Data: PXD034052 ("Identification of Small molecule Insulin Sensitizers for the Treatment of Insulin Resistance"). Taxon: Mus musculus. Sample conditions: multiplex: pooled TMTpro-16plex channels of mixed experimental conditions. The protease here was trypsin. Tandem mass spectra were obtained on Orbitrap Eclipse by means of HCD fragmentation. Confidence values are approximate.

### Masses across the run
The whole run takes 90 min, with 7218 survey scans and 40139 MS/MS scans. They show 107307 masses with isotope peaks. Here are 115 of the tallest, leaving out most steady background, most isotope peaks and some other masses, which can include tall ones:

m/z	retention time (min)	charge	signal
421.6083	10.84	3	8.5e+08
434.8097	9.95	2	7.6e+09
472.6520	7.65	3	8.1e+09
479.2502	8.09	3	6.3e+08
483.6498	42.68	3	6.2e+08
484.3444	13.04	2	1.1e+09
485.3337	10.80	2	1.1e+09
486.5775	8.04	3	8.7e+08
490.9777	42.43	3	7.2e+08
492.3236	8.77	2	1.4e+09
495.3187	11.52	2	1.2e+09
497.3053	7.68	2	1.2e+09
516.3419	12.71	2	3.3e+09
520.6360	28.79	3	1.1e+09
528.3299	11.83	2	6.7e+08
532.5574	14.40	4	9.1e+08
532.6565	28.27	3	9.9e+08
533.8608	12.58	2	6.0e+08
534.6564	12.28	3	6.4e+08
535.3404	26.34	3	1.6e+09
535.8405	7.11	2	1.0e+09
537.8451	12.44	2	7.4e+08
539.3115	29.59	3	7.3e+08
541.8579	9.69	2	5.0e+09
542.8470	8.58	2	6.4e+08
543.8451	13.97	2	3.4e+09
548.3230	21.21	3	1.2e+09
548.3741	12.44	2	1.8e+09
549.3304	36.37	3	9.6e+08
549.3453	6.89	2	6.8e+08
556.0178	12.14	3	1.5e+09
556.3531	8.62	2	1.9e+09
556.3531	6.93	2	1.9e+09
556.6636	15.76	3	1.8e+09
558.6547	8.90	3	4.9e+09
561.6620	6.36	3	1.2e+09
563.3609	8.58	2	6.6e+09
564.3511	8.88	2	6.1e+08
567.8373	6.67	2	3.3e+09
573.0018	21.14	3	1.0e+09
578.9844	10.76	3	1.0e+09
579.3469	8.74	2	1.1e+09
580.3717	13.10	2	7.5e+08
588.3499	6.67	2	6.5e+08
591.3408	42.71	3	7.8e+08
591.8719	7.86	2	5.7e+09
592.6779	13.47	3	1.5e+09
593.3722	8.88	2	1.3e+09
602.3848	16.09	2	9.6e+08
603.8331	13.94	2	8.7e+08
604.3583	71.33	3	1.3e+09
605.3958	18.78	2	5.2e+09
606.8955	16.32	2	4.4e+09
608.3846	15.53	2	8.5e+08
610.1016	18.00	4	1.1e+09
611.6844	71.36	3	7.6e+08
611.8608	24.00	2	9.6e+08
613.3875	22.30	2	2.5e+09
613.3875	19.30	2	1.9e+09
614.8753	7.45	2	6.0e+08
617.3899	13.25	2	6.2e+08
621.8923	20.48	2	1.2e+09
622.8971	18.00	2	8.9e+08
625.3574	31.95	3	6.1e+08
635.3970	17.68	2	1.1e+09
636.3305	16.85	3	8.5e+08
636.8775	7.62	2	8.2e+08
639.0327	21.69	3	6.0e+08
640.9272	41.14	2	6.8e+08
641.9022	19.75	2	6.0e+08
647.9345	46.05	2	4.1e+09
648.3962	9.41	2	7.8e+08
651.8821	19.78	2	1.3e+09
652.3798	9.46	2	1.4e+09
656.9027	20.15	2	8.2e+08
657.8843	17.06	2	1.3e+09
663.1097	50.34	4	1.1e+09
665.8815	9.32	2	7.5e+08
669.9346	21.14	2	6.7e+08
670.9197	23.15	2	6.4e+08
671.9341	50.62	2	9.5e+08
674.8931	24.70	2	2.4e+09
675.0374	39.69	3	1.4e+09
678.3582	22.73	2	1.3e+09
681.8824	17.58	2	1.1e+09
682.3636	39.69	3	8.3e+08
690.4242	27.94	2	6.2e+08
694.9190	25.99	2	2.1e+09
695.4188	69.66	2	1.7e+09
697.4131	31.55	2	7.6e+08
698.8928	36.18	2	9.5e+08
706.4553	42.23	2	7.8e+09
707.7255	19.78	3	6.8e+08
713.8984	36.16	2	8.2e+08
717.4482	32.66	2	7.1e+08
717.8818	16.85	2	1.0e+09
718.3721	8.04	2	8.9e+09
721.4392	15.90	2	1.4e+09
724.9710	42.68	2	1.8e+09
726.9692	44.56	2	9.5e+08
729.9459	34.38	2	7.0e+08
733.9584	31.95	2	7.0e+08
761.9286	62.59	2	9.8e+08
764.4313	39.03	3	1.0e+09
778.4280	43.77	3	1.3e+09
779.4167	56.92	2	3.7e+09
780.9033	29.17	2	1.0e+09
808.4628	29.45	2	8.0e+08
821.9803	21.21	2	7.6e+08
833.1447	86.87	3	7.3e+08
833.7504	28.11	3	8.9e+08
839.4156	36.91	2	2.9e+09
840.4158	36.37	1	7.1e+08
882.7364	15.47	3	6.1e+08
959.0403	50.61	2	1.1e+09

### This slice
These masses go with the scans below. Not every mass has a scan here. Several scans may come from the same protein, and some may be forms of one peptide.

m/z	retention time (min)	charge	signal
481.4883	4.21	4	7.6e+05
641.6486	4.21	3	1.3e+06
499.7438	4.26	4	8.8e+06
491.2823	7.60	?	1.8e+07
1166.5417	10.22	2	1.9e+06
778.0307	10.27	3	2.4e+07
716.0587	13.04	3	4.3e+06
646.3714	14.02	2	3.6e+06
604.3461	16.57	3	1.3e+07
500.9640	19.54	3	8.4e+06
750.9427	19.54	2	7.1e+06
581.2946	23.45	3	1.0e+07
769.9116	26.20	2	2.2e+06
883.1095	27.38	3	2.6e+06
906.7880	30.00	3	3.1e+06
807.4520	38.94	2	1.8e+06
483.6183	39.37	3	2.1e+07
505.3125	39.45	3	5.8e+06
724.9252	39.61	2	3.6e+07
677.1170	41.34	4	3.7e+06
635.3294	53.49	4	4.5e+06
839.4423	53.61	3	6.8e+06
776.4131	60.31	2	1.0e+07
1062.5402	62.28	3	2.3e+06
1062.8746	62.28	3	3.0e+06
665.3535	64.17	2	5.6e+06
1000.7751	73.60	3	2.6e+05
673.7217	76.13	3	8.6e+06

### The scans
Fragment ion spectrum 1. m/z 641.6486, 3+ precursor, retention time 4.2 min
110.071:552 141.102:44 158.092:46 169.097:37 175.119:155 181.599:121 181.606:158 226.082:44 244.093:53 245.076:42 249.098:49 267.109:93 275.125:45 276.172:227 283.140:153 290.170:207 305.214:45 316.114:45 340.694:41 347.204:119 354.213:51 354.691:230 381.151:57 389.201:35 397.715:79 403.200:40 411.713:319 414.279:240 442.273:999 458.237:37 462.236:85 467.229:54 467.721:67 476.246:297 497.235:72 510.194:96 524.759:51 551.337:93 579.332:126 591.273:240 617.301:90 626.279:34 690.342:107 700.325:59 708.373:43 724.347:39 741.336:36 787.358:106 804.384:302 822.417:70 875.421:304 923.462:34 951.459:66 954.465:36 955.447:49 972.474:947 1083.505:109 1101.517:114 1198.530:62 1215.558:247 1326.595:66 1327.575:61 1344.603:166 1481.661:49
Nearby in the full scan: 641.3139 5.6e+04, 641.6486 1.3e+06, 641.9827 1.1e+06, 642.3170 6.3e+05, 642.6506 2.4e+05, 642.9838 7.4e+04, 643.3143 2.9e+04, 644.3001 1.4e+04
Annotated peaks: 110.071 is Imm-H; 141.102 is internal PA-28; 158.092 is y1-17; 169.097 is internal PA; 175.119 is y1; 226.082 is internal EN-18; 244.093 is internal EN; 245.076 is internal DE; 249.098 is internal HE-18; 267.109 is internal HE; 283.140 is internal PAN; 290.170 is b2^2; 305.214 is intact tag; 316.114 is internal DEA; 347.204 is y3; 354.691 is b3^2; 381.151 is internal HEN; 403.200 is b4-17^2; 411.713 is b4^2; 414.279 is a1; 442.273 is b1; 458.237 is y4-18; 467.229 is b5-18^2; 467.721 is b5-17^2; 476.246 is y4; 497.235 is internal PANVD; 510.194 is internal HENE; 524.759 is b6^2; 551.337 is a2; 579.332 is b2; 591.273 is y5; 617.301 is b8^2; 626.279 is internal PANVDE; 690.342 is y6; 708.373 is b3; 724.347 is b10^2; 741.336 is y13^2; 787.358 is y7-17; 804.384 is y7; 822.417 is b4; 875.421 is y8; 923.462 is a5; 951.459 is b5; 954.465 is y9-18; 955.447 is y9-17; 972.474 is y9; 1083.505 is y10-18; 1101.517 is y10; 1198.530 is y11-17; 1215.558 is y11; 1326.595 is y12-18; 1327.575 is y12-17; 1344.603 is y12; 1481.661 is y13
Likeliest peptide: (tmtpro)-HHENEPANVDEATR (0.99)

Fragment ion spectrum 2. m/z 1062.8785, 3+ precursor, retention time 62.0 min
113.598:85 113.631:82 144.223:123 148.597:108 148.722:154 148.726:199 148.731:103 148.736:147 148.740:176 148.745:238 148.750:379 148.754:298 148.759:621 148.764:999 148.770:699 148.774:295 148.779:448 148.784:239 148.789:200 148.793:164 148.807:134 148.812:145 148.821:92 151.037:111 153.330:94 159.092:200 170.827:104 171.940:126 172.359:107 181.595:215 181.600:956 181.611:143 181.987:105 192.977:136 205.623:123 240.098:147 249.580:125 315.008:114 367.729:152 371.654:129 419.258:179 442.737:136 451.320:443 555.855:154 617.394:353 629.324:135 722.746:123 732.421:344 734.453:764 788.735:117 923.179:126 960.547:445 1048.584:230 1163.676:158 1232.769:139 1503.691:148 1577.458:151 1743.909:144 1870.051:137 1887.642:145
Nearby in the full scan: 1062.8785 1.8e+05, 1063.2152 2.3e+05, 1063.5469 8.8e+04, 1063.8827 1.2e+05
Annotated peaks: 159.092 is Imm-W; 367.729 is y3^2; 419.258 is b1; 451.320 is y1; 617.394 is b3; 732.421 is b4; 734.453 is y3; 960.547 is y5
Likeliest peptide: (tmtpro)-NVVDTWNASEQESVFQSPEPWK(tmtpro) selected as M+1 (0.70); alternatively another sequence or form (0.30)

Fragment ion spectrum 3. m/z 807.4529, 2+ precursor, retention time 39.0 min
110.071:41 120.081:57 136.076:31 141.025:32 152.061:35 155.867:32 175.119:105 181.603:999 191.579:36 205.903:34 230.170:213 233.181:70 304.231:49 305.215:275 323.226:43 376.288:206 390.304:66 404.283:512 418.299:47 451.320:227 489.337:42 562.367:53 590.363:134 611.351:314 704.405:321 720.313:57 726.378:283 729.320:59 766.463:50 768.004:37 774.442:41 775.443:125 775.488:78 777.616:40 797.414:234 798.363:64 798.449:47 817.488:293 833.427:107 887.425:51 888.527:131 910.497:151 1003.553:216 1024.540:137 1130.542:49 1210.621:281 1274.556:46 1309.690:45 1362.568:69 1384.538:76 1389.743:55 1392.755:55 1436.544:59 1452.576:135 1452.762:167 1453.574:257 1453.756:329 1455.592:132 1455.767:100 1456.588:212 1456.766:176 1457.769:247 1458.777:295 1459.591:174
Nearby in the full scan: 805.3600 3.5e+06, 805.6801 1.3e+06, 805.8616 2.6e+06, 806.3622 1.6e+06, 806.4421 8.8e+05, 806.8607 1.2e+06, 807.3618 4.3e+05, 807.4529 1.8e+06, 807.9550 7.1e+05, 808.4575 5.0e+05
Annotated peaks: 305.215 is intact tag; 376.288 is a1; 404.283 is b1; 451.320 is y1; 562.367 is a2; 590.363 is b2; 611.351 is y2; 704.405 is b3; 726.378 is y3; 797.414 is y4; 798.449 is p-18^2; 817.488 is b4; 888.527 is b5; 910.497 is y5; 1003.553 is b6; 1024.540 is y6; 1210.621 is y7
Likeliest peptide: (tmtpro)-VWNLAN(deam)C(cam)K(tmtpro) (0.99)

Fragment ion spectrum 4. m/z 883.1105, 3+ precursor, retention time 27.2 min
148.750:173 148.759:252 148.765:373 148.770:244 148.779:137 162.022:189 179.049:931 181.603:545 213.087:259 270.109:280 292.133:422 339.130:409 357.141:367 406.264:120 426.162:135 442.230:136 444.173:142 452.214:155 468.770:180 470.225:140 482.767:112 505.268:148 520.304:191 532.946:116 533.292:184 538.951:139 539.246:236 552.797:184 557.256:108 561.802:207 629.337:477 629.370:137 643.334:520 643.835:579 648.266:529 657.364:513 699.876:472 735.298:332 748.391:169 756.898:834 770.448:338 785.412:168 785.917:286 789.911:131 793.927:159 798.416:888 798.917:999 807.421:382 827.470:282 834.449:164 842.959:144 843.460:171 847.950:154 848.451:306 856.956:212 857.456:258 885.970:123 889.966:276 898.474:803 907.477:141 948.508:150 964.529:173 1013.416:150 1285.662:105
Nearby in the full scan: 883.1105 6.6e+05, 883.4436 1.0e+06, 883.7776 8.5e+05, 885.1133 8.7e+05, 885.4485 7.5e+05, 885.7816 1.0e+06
Annotated peaks: 179.049 is y1; 213.087 is internal PD; 270.109 is internal PDG; 292.133 is y2; 357.141 is internal SPDG; 406.264 is b1; 470.225 is internal PDGSL; 482.767 is b6^2; 520.304 is b2; 533.292 is b7^2; 552.797 is b8-18^2; 561.802 is b8^2; 629.370 is a3; 643.334 is b9^2; 643.835 is b9^2 M+1; 648.266 is y6; 657.364 is b3; 699.876 is b10^2; 735.298 is y7; 748.391 is b11-17^2; 756.898 is b11^2; 770.448 is b4; 798.416 is b12-18^2; 798.917 is b12-18^2 M+1; 807.421 is b12^2; 827.470 is b5; 847.950 is b13-18^2; 848.451 is b13-18^2 M+1; 856.956 is b13^2; 857.456 is b13^2 M+1; 898.474 is b14-18^2; 907.477 is b14^2; 948.508 is b15-17^2; 964.529 is b6; 1285.662 is b9
Likeliest peptide: (tmtpro)-TNHIGHTGYLNTVTVSPDGSLC(cam) (0.99)

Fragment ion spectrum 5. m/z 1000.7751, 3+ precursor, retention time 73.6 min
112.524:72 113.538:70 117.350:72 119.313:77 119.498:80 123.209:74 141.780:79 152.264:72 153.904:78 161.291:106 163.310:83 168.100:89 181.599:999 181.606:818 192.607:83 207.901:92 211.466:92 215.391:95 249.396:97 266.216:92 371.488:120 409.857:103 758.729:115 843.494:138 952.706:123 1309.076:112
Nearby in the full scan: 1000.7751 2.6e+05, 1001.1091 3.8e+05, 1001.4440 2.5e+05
Annotated peaks: none made
Likeliest peptide: none found

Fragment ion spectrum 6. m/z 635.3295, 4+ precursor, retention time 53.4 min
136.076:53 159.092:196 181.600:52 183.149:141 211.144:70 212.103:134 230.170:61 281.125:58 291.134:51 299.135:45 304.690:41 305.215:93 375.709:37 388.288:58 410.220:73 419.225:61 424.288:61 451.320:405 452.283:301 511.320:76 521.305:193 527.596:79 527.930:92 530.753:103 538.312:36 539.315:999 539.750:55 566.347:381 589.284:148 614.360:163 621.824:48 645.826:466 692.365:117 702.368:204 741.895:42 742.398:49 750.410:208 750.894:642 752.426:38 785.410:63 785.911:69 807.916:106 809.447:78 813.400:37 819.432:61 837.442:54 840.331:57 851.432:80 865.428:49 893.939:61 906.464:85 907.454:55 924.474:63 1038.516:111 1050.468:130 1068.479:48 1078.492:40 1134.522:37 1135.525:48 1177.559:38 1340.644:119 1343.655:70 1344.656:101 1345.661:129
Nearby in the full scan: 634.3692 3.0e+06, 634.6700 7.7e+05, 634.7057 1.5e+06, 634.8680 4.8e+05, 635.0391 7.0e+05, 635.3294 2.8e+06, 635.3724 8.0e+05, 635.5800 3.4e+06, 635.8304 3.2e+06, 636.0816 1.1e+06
Annotated peaks: none made
Likeliest peptide: no confident match

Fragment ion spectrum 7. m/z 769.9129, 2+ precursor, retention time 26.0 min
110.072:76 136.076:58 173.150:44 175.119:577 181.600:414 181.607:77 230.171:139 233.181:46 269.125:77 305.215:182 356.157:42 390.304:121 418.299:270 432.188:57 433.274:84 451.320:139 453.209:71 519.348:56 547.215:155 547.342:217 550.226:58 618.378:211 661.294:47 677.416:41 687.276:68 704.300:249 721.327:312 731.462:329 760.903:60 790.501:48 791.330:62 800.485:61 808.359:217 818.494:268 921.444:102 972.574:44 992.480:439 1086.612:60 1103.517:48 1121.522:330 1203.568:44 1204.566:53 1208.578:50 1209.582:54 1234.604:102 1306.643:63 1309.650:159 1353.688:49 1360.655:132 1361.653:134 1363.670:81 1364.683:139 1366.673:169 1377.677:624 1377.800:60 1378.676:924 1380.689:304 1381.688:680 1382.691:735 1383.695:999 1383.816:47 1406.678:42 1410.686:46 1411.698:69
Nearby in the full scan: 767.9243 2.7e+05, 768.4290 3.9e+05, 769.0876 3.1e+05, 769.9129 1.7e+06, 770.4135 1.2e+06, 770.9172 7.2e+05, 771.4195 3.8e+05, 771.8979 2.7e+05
Annotated peaks: 136.076 is Imm-Y; 175.119 is y1; 269.125 is internal PGN; 305.215 is intact tag; 356.157 is internal SPGN; 390.304 is a1; 418.299 is b1; 432.188 is internal PGNY; 453.209 is y3; 519.348 is a2; 547.215 is internal PGNYD; 547.342 is b2; 550.226 is y4-17; 618.378 is b3; 704.300 is y6-17; 721.327 is y6; 731.462 is b4; 760.903 is p-18^2; 790.501 is a5; 791.330 is y7-17; 800.485 is b5-18; 808.359 is y7; 818.494 is b5; 921.444 is y8; 972.574 is b7; 992.480 is y9; 1086.612 is b8; 1103.517 is y10-18; 1121.522 is y10
Likeliest peptide: (tmtpro)-LEALSPGNYDR (0.99)

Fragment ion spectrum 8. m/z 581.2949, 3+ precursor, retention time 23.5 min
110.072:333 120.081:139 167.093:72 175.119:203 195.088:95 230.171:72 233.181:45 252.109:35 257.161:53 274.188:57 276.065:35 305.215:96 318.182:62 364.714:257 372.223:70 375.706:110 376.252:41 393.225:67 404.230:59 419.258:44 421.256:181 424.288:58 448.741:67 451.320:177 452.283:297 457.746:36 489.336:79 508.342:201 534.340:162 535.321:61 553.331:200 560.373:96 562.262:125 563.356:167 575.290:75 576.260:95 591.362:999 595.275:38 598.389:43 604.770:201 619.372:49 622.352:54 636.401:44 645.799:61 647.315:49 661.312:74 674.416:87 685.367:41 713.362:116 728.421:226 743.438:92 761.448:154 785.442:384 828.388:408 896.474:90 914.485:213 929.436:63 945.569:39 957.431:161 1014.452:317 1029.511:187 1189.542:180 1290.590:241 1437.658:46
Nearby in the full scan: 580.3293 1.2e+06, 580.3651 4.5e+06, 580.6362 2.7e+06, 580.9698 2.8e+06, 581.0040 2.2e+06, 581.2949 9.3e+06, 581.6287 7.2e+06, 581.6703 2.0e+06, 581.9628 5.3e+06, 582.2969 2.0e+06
Annotated peaks: 110.072 is Imm-H; 120.081 is Imm-F; 167.093 is internal GH-28; 175.119 is y1; 195.088 is internal GH; 252.109 is internal GHG; 257.161 is y2-17; 274.188 is y2; 276.065 is internal C(cam)D; 305.215 is intact tag; 318.182 is internal GIF; 364.714 is y6^2; 393.225 is y7^2; 404.230 is y3-17; 421.256 is y3; 424.288 is a1; 448.741 is y8-18^2; 452.283 is b1; 457.746 is y8^2; 534.340 is y4; 535.321 is b2-18; 553.331 is b2; 575.290 is p-18^3; 576.260 is b7^2; 591.362 is y5; 595.275 is y10^2; 604.770 is b8^2; 645.799 is y11^2; 661.312 is b9^2; 685.367 is a3; 713.362 is b3; 728.421 is y6; 785.442 is y7; 828.388 is b4; 896.474 is y8-18; 914.485 is y8; 929.436 is a5; 957.431 is b5; 1014.452 is b6; 1029.511 is y9; 1189.542 is y10; 1290.590 is y11
Likeliest peptide: (tmtpro)-FTC(cam)DEGHGIFVR (0.99)

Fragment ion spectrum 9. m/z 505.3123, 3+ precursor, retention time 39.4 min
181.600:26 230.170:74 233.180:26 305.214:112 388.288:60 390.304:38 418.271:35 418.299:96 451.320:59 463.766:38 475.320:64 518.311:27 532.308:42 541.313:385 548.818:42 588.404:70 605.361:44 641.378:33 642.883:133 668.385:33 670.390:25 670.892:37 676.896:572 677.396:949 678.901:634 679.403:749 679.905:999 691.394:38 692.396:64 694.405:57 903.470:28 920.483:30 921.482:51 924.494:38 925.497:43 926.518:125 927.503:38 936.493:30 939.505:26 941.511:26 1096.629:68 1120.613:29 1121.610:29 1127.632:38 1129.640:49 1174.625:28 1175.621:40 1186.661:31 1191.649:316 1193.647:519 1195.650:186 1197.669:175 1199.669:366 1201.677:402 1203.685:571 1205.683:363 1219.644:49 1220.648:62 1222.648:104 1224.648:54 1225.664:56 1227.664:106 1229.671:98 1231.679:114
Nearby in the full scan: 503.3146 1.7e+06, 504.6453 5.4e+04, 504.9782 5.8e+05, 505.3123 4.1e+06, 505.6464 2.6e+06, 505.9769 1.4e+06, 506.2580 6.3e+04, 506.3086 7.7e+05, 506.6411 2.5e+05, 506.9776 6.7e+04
Annotated peaks: none made
Likeliest peptide: no reliable match

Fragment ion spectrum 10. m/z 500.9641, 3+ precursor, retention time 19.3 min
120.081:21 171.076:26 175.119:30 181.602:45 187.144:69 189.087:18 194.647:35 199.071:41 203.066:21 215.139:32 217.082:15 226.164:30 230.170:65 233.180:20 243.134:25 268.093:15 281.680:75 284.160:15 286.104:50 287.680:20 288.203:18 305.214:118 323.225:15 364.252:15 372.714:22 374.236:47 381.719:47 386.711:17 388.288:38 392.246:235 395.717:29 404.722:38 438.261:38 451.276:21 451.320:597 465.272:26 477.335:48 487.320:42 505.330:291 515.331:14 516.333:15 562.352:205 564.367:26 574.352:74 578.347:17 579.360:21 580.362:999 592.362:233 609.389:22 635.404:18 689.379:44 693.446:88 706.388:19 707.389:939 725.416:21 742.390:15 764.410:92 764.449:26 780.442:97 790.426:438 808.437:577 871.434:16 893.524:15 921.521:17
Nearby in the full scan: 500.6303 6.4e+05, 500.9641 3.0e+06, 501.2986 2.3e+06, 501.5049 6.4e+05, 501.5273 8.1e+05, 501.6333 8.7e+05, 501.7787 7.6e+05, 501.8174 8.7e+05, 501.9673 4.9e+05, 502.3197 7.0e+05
Annotated peaks: 187.144 is internal TI-28; 189.087 is internal DT-28; 199.071 is internal DT-18; 203.066 is internal SD; 215.139 is internal TI; 217.082 is internal DT; 226.164 is y1^2; 243.134 is internal IE; 281.680 is y2-18^2; 305.214 is intact tag; 364.252 is a1; 392.246 is b1; 451.320 is y1; 477.335 is a2; 487.320 is b2-18; 505.330 is b2; 562.352 is y2-18; 564.367 is a3; 574.352 is b3-18; 580.362 is y2; 592.362 is b3; 689.379 is b4-18; 693.446 is y3; 707.389 is b4; 780.442 is a5; 790.426 is b5-18; 808.437 is b5; 893.524 is a6; 921.521 is b6
Likeliest peptide: (tmtpro)-SLSDTIEK(tmtpro) (0.90); alternatively (tmtpro)-SISDTIEK(tmtpro) (0.05)
These differ only by I and L, which have the same mass.

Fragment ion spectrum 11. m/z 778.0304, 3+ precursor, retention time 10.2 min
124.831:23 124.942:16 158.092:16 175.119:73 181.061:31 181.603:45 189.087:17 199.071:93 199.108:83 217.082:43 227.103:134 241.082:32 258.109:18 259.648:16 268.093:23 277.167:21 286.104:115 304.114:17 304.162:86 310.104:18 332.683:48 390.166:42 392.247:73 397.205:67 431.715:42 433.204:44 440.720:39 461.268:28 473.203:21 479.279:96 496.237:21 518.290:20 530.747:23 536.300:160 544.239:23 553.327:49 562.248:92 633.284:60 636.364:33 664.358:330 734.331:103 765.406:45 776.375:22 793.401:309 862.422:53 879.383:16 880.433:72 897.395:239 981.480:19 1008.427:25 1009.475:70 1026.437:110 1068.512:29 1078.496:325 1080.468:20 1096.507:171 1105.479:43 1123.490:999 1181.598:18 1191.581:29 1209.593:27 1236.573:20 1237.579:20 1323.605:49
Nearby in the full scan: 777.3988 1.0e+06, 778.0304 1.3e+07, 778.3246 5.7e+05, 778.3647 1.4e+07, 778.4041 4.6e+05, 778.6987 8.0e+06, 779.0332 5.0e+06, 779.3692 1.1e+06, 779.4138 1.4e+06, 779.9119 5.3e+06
Annotated peaks: 158.092 is y1-17; 175.119 is y1; 189.087 is internal ES-28; 199.071 is internal ES-18; 199.108 is internal PE-28; 217.082 is internal ES; 227.103 is internal PE; 258.109 is internal QE; 286.104 is internal SES-18; 304.114 is internal SES; 304.162 is y2; 390.166 is internal PEY; 392.247 is b1; 433.204 is y3; 461.268 is b2-18; 479.279 is b2; 518.290 is b3-18; 536.300 is b3; 544.239 is y4-18; 562.248 is y4; 633.284 is y5; 636.364 is a4; 664.358 is b4; 734.331 is y6; 765.406 is a5; 776.375 is b5-17; 793.401 is b5; 862.422 is b6-18; 879.383 is y7-18; 880.433 is b6; 897.395 is y7; 981.480 is a7; 1008.427 is y8-18; 1009.475 is b7; 1026.437 is y8; 1068.512 is a8; 1078.496 is b8-18; 1096.507 is b8; 1105.479 is y9-18; 1123.490 is y9; 1181.598 is a9; 1191.581 is b9-18; 1209.593 is b9; 1236.573 is y10; 1237.579 is y10 M+1; 1323.605 is y11
Likeliest peptide: (tmtpro)-SSGQESESIPEYTAEEER (0.99)

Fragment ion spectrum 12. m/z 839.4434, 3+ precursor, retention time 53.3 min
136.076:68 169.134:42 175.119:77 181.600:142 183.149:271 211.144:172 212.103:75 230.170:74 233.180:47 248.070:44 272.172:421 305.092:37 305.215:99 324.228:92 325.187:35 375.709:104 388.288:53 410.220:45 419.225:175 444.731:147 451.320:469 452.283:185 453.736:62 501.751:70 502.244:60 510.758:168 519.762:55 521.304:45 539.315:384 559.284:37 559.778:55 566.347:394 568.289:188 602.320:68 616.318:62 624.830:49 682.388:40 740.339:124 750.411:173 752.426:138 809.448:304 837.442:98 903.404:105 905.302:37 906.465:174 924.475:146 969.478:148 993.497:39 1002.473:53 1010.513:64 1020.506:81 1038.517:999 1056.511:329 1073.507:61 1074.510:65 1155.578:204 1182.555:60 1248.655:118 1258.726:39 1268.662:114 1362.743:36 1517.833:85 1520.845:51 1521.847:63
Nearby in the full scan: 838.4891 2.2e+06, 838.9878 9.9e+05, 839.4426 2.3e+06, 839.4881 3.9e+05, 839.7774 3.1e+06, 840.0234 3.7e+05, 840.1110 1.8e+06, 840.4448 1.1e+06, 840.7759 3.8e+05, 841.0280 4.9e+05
Annotated peaks: 183.149 is internal PI-28; 211.144 is internal PI; 212.103 is internal PN; 248.070 is internal SC(cam); 305.092 is internal SC(cam)G; 305.215 is intact tag; 324.228 is internal PII; 325.187 is internal NPI; 451.320 is y1; 452.283 is b1; 521.304 is b2-18; 539.315 is b2; 566.347 is y2; 750.411 is b4; 752.426 is y3; 809.448 is y4; 837.442 is b5; 906.465 is b6-18; 924.475 is b6; 969.478 is y5; 1020.506 is b7-18; 1038.517 is b7; 1056.511 is y6; 1155.578 is y7; 1248.655 is b9; 1268.662 is y8
Likeliest peptide: (tmtpro)-FSPNSSNPIIVSC(cam)GWDK(tmtpro) (0.99)

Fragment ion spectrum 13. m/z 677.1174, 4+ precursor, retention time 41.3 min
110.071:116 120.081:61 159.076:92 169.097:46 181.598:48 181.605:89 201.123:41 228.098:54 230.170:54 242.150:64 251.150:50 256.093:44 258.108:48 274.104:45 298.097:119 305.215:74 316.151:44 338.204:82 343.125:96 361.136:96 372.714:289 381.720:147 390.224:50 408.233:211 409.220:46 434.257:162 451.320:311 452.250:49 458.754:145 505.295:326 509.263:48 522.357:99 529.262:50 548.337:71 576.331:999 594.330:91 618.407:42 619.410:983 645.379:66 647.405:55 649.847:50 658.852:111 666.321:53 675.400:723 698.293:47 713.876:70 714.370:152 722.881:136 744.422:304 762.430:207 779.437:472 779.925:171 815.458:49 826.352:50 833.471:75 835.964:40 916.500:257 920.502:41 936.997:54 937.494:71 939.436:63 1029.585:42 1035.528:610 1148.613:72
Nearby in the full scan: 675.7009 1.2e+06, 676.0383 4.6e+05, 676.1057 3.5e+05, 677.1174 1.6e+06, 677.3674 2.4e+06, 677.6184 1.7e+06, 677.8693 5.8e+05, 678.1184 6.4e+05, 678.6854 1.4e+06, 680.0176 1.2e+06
Annotated peaks: 110.071 is Imm-H; 159.076 is internal SA; 169.097 is internal PA; 242.150 is internal LQ; 251.150 is internal IH; 256.093 is internal ASD-18; 258.108 is internal QE; 274.104 is internal ASD; 298.097 is internal HC(cam); 305.215 is intact tag; 316.151 is internal SDI; 361.136 is internal SASD; 390.224 is y4^2; 409.220 is internal SAIH; 434.257 is b1; 451.320 is y1; 458.754 is y5^2; 505.295 is b2; 522.357 is y2; 548.337 is a3; 576.331 is b3; 594.330 is y8^2; 619.410 is y3; 647.405 is a4; 649.847 is y9-18^2; 658.852 is y9^2; 675.400 is b4; 713.876 is y10-18^2; 714.370 is y10-17^2; 722.881 is y10^2; 744.422 is b5-18; 762.430 is b5; 779.437 is y4; 815.458 is b6-18; 833.471 is b6; 835.964 is y12^2; 916.500 is y5; 920.502 is b7; 936.997 is y14^2; 937.494 is y14^2 M+1; 1029.585 is y6; 1035.528 is b8; 1148.613 is b9
Likeliest peptide: (tmtpro)-EAAVSASDILQESAIHC(cam)PAK(tmtpro) (0.99)

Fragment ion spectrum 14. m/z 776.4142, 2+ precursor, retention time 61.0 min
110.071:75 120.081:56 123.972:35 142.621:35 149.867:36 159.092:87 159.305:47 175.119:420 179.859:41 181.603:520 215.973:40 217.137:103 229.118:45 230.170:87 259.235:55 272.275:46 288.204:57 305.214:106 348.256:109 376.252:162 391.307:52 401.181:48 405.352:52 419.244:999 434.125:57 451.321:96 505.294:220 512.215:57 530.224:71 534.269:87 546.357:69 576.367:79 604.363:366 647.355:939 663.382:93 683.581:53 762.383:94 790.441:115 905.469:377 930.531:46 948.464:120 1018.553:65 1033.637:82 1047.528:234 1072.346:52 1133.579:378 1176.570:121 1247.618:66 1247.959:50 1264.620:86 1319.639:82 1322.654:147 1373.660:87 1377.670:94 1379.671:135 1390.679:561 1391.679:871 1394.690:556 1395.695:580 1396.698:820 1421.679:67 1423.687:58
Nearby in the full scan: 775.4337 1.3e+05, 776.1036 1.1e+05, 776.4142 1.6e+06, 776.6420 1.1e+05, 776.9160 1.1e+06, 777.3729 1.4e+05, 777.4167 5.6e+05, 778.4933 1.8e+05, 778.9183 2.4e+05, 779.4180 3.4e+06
Annotated peaks: 159.092 is Imm-W; 175.119 is y1; 229.118 is internal EV; 288.204 is y2; 305.214 is intact tag; 348.256 is a1; 376.252 is b1; 401.181 is internal VWD; 419.244 is y3; 505.294 is b2; 530.224 is internal EVWD; 534.269 is y4; 576.367 is a3; 604.363 is b3; 647.355 is y5; 762.383 is y6; 790.441 is b4; 905.469 is b5; 948.464 is y7; 1018.553 is b6; 1047.528 is y8; 1133.579 is b7; 1176.570 is y9; 1264.620 is b8
Likeliest peptide: (tmtpro)-AEVWDLDMLR (0.99)

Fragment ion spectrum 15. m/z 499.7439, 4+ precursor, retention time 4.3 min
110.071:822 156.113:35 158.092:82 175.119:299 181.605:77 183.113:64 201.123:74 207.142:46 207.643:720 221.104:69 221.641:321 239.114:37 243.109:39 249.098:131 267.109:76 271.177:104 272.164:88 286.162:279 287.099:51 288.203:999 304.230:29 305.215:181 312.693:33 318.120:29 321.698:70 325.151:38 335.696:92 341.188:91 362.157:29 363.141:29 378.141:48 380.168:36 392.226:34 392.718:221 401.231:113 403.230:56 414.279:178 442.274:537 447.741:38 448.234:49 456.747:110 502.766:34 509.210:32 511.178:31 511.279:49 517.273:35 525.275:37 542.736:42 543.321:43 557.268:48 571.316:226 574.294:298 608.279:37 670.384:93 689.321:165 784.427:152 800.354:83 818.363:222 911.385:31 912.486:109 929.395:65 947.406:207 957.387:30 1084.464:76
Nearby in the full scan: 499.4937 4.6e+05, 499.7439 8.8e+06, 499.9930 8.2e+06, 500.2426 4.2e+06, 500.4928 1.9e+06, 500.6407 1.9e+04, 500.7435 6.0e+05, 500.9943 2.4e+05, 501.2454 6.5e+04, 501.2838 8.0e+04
Annotated peaks: 110.071 is Imm-H; 158.092 is y1-17; 175.119 is y1; 221.641 is b1^2; 239.114 is internal HE-28; 243.109 is internal NQ; 249.098 is internal HE-18; 267.109 is internal HE; 271.177 is y2-17; 286.162 is b2^2; 287.099 is internal DGN; 288.203 is y2; 305.215 is intact tag; 335.696 is b3^2; 362.157 is y9^3; 380.168 is internal NQH; 392.718 is b4^2; 403.230 is y3; 414.279 is a1; 442.274 is b1; 447.741 is b5-18^2; 448.234 is b5-17^2; 456.747 is b5^2; 509.210 is internal NQHE; 511.178 is internal HEED; 517.273 is y4; 525.275 is b6^2; 542.736 is y9^2; 543.321 is a2; 557.268 is y5-17; 571.316 is b2; 574.294 is y5; 670.384 is b3; 689.321 is y6; 784.427 is b4; 800.354 is y7-18; 818.363 is y7; 912.486 is b5; 929.395 is y8-18; 947.406 is y8; 1084.464 is y9
Likeliest peptide: (tmtpro)-HEVNQHEEDGNDLR (0.99)

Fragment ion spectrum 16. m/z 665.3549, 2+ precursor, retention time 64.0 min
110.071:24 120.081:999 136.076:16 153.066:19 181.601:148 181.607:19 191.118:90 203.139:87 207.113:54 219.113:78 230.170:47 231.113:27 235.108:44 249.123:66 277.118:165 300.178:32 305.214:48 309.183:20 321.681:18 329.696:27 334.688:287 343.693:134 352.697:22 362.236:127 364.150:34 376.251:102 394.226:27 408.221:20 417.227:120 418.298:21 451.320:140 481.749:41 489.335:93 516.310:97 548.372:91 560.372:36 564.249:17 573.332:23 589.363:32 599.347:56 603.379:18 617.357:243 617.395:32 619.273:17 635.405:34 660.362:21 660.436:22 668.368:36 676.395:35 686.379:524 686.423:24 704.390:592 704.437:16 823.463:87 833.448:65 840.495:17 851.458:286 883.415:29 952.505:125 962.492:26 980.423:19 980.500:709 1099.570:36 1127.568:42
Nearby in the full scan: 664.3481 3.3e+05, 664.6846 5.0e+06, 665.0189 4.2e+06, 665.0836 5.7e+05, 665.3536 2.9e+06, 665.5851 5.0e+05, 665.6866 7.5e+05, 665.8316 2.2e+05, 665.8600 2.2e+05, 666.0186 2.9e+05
Annotated peaks: 120.081 is Imm-F; 191.118 is internal FA-28; 203.139 is y2; 207.113 is internal SF-28; 219.113 is internal FA; 235.108 is internal SF; 249.123 is internal FE-28; 277.118 is internal FE; 305.214 is intact tag; 362.236 is b1; 364.150 is internal SFE; 516.310 is b3; 589.363 is a4; 599.347 is b4-18; 617.357 is b4; 619.273 is internal PGTSFE; 676.395 is a5; 686.379 is b5-18; 704.390 is b5; 823.463 is a6; 833.448 is b6-18; 851.458 is b6; 952.505 is a7; 962.492 is b7-18; 980.500 is b7; 1099.570 is a8; 1127.568 is b8
Likeliest peptide: (tmtpro)-GPGTSFEFAL (0.99)

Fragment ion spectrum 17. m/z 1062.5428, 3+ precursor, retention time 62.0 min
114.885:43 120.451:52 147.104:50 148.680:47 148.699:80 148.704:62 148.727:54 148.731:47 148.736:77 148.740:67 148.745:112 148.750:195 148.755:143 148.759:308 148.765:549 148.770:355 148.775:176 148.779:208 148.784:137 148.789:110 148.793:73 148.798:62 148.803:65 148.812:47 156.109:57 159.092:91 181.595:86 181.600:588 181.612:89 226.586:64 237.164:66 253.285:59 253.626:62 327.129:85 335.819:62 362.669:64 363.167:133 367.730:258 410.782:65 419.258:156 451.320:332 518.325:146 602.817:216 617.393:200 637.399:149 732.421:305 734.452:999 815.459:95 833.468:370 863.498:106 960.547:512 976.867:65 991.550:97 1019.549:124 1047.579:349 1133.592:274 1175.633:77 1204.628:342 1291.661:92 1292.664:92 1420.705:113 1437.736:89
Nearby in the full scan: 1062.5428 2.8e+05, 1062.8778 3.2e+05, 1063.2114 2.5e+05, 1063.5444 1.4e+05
Annotated peaks: 159.092 is Imm-W; 363.167 is internal FQS; 367.730 is y3^2; 419.258 is b1; 451.320 is y1; 518.325 is b2; 617.393 is b3; 637.399 is y2; 732.421 is b4; 734.452 is y3; 815.459 is b5-18; 833.468 is b5; 863.498 is y4; 960.547 is y5; 991.550 is a6; 1019.549 is b6; 1047.579 is y6; 1133.592 is b7; 1175.633 is y7; 1204.628 is b8; 1291.661 is b9; 1292.664 is b9 M+1; 1420.705 is b10
Likeliest peptide: (tmtpro)-NVVDTWNASEQESVFQSPEPWK(tmtpro) (0.99)

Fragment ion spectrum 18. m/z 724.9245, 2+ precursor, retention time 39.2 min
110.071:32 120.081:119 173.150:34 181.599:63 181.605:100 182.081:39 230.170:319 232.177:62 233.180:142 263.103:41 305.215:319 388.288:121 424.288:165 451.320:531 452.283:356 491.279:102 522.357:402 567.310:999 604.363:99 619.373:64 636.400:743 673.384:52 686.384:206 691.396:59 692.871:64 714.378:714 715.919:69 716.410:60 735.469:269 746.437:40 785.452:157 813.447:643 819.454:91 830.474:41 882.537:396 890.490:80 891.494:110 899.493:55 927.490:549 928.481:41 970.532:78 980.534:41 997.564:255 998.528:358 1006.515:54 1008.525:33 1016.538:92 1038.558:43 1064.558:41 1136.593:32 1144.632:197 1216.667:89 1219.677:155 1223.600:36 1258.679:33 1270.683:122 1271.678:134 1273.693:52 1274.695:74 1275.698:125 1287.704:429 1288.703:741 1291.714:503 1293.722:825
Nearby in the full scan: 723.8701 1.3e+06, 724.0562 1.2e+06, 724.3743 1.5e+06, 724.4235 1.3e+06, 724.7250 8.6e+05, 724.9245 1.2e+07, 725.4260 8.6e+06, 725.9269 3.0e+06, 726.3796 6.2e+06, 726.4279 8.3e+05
Annotated peaks: 120.081 is Imm-F; 263.103 is internal DF; 305.215 is intact tag; 424.288 is a1; 451.320 is y1; 452.283 is b1; 522.357 is y2; 567.310 is b2; 619.373 is y3-17; 636.400 is y3; 686.384 is a3; 714.378 is b3; 715.919 is p-18^2; 716.410 is p-17^2; 735.469 is y4; 785.452 is a4; 813.447 is b4; 882.537 is y5; 899.493 is a5; 927.490 is b5; 970.532 is a6; 997.564 is y6; 998.528 is b6
Likeliest peptide: (tmtpro)-FDFVNAK(tmtpro) (0.99)

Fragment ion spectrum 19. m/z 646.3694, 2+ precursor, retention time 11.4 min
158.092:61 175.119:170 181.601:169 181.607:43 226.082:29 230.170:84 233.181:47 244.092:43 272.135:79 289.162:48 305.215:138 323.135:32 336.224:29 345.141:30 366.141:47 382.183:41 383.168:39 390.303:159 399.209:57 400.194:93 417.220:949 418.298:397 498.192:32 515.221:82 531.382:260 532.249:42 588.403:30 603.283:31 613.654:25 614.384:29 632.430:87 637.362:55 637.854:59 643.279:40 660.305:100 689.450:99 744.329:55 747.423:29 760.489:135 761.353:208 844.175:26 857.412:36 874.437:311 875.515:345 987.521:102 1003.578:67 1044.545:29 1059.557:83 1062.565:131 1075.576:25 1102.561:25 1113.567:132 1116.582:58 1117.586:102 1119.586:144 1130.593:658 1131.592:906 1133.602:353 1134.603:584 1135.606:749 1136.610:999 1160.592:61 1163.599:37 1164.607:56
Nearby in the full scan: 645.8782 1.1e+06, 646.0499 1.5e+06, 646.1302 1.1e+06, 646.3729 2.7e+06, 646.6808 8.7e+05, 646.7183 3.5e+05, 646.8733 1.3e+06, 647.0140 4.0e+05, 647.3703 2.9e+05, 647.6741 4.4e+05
Annotated peaks: 158.092 is y1-17; 175.119 is y1; 244.092 is internal GAD; 272.135 is y2-17; 289.162 is y2; 305.215 is intact tag; 345.141 is internal TGAD; 390.303 is a1; 399.209 is y3-18; 400.194 is y3-17; 417.220 is y3; 418.298 is b1; 515.221 is y4-17; 531.382 is b2; 532.249 is y4; 603.283 is y5; 632.430 is b3; 637.362 is p-18^2; 637.854 is p-17^2; 643.279 is y6-17; 660.305 is y6; 689.450 is b4; 744.329 is y7-17; 760.489 is b5; 761.353 is y7; 857.412 is y8-17; 874.437 is y8; 875.515 is b6; 1003.578 is b7
Likeliest peptide: (tmtpro)-LITGADQNR (0.99)

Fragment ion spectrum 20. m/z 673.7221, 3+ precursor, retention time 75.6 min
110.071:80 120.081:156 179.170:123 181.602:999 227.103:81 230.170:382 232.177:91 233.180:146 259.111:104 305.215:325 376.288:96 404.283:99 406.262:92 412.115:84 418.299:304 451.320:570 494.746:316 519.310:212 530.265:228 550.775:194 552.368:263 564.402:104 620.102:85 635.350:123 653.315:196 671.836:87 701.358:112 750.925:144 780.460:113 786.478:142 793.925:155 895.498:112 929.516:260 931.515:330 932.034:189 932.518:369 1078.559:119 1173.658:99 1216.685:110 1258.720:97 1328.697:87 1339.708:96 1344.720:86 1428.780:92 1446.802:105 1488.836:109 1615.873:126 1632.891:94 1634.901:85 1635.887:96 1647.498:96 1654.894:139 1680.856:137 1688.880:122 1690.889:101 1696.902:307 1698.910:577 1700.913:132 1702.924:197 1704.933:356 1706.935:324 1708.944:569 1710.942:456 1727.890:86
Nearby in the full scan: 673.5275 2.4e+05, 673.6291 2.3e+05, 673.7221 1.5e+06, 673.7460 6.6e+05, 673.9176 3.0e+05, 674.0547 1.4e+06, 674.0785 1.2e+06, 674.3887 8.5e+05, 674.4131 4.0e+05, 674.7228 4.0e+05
Annotated peaks: 305.215 is intact tag; 376.288 is a1; 404.283 is b1; 451.320 is y1; 519.310 is b2; 564.402 is y2; 750.925 is y10^2; 1258.720 is y8; 1615.873 is y11
Likeliest peptide: (tmtpro)-VDELTTDLEILK(tmtpro), carrying a sodium ion in place of a proton (+21.982 Da) at an undetermined site (0.40); alternatively another sequence or form (0.60)

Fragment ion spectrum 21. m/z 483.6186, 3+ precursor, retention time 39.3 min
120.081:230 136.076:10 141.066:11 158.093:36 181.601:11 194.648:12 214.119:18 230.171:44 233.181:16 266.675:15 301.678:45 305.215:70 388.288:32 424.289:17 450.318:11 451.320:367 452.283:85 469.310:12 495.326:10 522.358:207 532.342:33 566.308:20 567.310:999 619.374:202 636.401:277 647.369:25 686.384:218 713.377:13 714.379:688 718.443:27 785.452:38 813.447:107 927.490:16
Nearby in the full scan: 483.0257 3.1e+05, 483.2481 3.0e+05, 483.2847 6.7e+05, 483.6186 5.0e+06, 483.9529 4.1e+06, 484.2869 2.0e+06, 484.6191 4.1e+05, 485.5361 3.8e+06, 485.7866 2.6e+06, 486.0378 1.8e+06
Same neutral mass as scan 18, at another charge and at about the same time. The peaks in common include scan 18's b1, b2, b3, b4, b5, y1, y2 and y3.
Annotated peaks: 120.081 is Imm-F; 214.119 is internal VN; 305.215 is intact tag; 424.289 is a1; 451.320 is y1; 452.283 is b1; 522.358 is y2; 567.310 is b2; 619.374 is y3-17; 636.401 is y3; 686.384 is a3; 714.379 is b3; 718.443 is y4-17; 785.452 is a4; 813.447 is b4; 927.490 is b5
Likeliest peptide: (tmtpro)-FDFVNAK(tmtpro) (0.99)

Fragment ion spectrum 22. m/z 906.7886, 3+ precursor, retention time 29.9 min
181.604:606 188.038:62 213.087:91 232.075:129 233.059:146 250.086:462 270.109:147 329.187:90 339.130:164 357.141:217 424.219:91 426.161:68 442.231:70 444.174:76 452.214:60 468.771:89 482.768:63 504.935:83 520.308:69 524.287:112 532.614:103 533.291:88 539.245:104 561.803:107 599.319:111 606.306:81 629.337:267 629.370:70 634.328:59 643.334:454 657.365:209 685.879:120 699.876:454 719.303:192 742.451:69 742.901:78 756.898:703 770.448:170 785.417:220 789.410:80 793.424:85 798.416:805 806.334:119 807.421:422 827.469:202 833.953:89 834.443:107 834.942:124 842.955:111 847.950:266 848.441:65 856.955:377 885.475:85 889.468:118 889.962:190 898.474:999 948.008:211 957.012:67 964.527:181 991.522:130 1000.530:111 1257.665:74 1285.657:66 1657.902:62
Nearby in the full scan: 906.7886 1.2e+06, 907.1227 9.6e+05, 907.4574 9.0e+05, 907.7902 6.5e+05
Compared with scan 4, this peptide measures about 71.03 Da heavier. Recurring here: that scan's b7^2, b8^2, b9, b9^2, b10^2, b11^2, b12^2 and b13^2. Moved by the same mass: scan 4's y1 to 250.086 (y2 here), y6 to 719.303 (y7 here), y7 to 806.334 (y8 here).
Annotated peaks: 213.087 is internal PD; 232.075 is y2-18; 250.086 is y2; 270.109 is internal PDG; 329.187 is b3^2; 357.141 is internal SPDG; 482.768 is b6^2; 520.308 is b2; 524.287 is b7-18^2; 533.291 is b7^2; 561.803 is b8^2; 629.370 is a3; 634.328 is b9-18^2; 643.334 is b9^2; 657.365 is b3; 699.876 is b10^2; 719.303 is y7; 742.451 is a4; 756.898 is b11^2; 770.448 is b4; 798.416 is b12-18^2; 806.334 is y8; 807.421 is b12^2; 827.469 is b5; 847.950 is b13-18^2; 848.441 is b13-17^2; 856.955 is b13^2; 898.474 is b14-18^2; 948.008 is b15-18^2; 957.012 is b15^2; 964.527 is b6; 991.522 is b16-18^2; 1000.530 is b16^2; 1257.665 is a9; 1285.657 is b9
Likeliest peptide: (tmtpro)-TNHIGHTGYLNTVTVSPDGSLC(cam)A (0.99)

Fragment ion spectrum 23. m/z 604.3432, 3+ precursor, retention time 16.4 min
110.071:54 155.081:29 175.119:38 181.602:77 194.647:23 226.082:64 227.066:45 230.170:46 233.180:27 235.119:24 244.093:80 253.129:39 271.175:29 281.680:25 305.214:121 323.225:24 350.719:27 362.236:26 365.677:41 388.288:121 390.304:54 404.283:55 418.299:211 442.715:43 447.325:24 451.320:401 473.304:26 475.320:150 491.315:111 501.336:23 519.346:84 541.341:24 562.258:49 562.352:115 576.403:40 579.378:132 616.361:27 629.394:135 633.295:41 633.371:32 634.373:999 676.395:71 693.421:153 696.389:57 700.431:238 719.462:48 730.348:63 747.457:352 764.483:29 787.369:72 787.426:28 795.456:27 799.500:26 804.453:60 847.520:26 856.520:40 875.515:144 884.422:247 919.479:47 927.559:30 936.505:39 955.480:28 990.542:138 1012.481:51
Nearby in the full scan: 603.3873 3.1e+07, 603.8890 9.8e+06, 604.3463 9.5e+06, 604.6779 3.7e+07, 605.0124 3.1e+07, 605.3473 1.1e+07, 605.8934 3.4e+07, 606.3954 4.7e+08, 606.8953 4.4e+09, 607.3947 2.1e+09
Annotated peaks: none made
Likeliest peptide: unknown
Several fragments fit a peptide of similar m/z: (tmtpro)-GIPGAVGAPGPAGASGDR (3+), giving 175.119 is y1; 475.320 is b2; 562.258 is y6; 629.394 is b4; 633.295 is y7; 700.431 is b5; 730.348 is y8; 787.369 is y9; 799.500 is b6; 856.520 is b7; 884.422 is y10; 927.559 is b8; 1012.481 is y12

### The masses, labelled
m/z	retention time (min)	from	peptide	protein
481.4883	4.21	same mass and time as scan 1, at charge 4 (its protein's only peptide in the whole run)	(tmtpro)-HHENEPANVDEATR	Rbis (rests on one peptide)
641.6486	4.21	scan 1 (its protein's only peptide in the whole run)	(tmtpro)-HHENEPANVDEATR	Rbis (rests on one peptide)
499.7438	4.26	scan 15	(tmtpro)-HEVNQHEEDGNDLR	Custos
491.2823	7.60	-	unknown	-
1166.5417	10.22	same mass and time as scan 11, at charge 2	(tmtpro)-SSGQESESIPEYTAEEER	Prune2
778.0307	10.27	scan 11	(tmtpro)-SSGQESESIPEYTAEEER	Prune2
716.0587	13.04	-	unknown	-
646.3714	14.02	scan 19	(tmtpro)-LITGADQNR	Edc4
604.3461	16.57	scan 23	unknown	-
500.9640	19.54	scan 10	(tmtpro)-SLSDTIEK(tmtpro)	Dctn1
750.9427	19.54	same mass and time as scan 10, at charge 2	(tmtpro)-SLSDTIEK(tmtpro)	Dctn1
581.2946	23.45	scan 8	(tmtpro)-FTC(cam)DEGHGIFVR	Dctn1
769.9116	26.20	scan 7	(tmtpro)-LEALSPGNYDR	Prune2
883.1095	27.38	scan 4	(tmtpro)-TNHIGHTGYLNTVTVSPDGSLC(cam)	Rack1
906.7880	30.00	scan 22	(tmtpro)-TNHIGHTGYLNTVTVSPDGSLC(cam)A	Rack1
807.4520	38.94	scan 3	(tmtpro)-VWNLAN(deam)C(cam)K(tmtpro)	Rack1
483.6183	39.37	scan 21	(tmtpro)-FDFVNAK(tmtpro)	Ssrp1
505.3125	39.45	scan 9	unknown	-
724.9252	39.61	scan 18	(tmtpro)-FDFVNAK(tmtpro)	Ssrp1
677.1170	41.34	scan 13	(tmtpro)-EAAVSASDILQESAIHC(cam)PAK(tmtpro)	Custos
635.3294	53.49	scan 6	unknown	-
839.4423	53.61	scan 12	(tmtpro)-FSPNSSNPIIVSC(cam)GWDK(tmtpro)	Rack1
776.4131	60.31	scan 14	(tmtpro)-AEVWDLDMLR	Edc4
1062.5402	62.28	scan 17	(tmtpro)-NVVDTWNASEQESVFQSPEPWK(tmtpro)	Prune2
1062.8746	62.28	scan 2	(tmtpro)-NVVDTWNASEQESVFQSPEPWK(tmtpro) selected as M+1 (uncertain)	Prune2, if the peptide is right
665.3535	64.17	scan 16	(tmtpro)-GPGTSFEFAL	Park7
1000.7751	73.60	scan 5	unknown	-
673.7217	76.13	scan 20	(tmtpro)-VDELTTDLEILK(tmtpro) with a sodium ion in place of a proton (+21.982 Da) (unlocalised) (only a guess)	Dctn1, if the peptide is right

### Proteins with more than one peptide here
- Scans 3, 4, 12 and 22: 4 peptides of Small ribosomal subunit protein RACK1 (Rack1, P68040). These scans cover residues 156-172, 176-183 and 186-208 of its 317 residues.
- Scans 7, 11 and 17: 3 peptides of Protein prune homolog 2 (Prune2, Q52KR3). These scans cover residues 663-684, 1514-1524 and 2843-2860 of its 3084 residues. Scan 2 may belong here too.
- Scans 8 and 10: 2 peptides of Dynactin subunit 1 (Dctn1, O08788). These scans cover residues 79-90 and 1197-1204 of its 1281 residues. Scan 20 may belong here too.
- Scans 13 and 15: 2 peptides of Protein CUSTOS (Custos, Q3UY34). These scans cover residues 65-78 and 164-183 of its 256 residues.
- Scans 14 and 19: 2 peptides of Enhancer of mRNA-decapping protein 4 (Edc4, Q3UJB9). These scans cover residues 264-273 and 370-378 of its 1406 residues.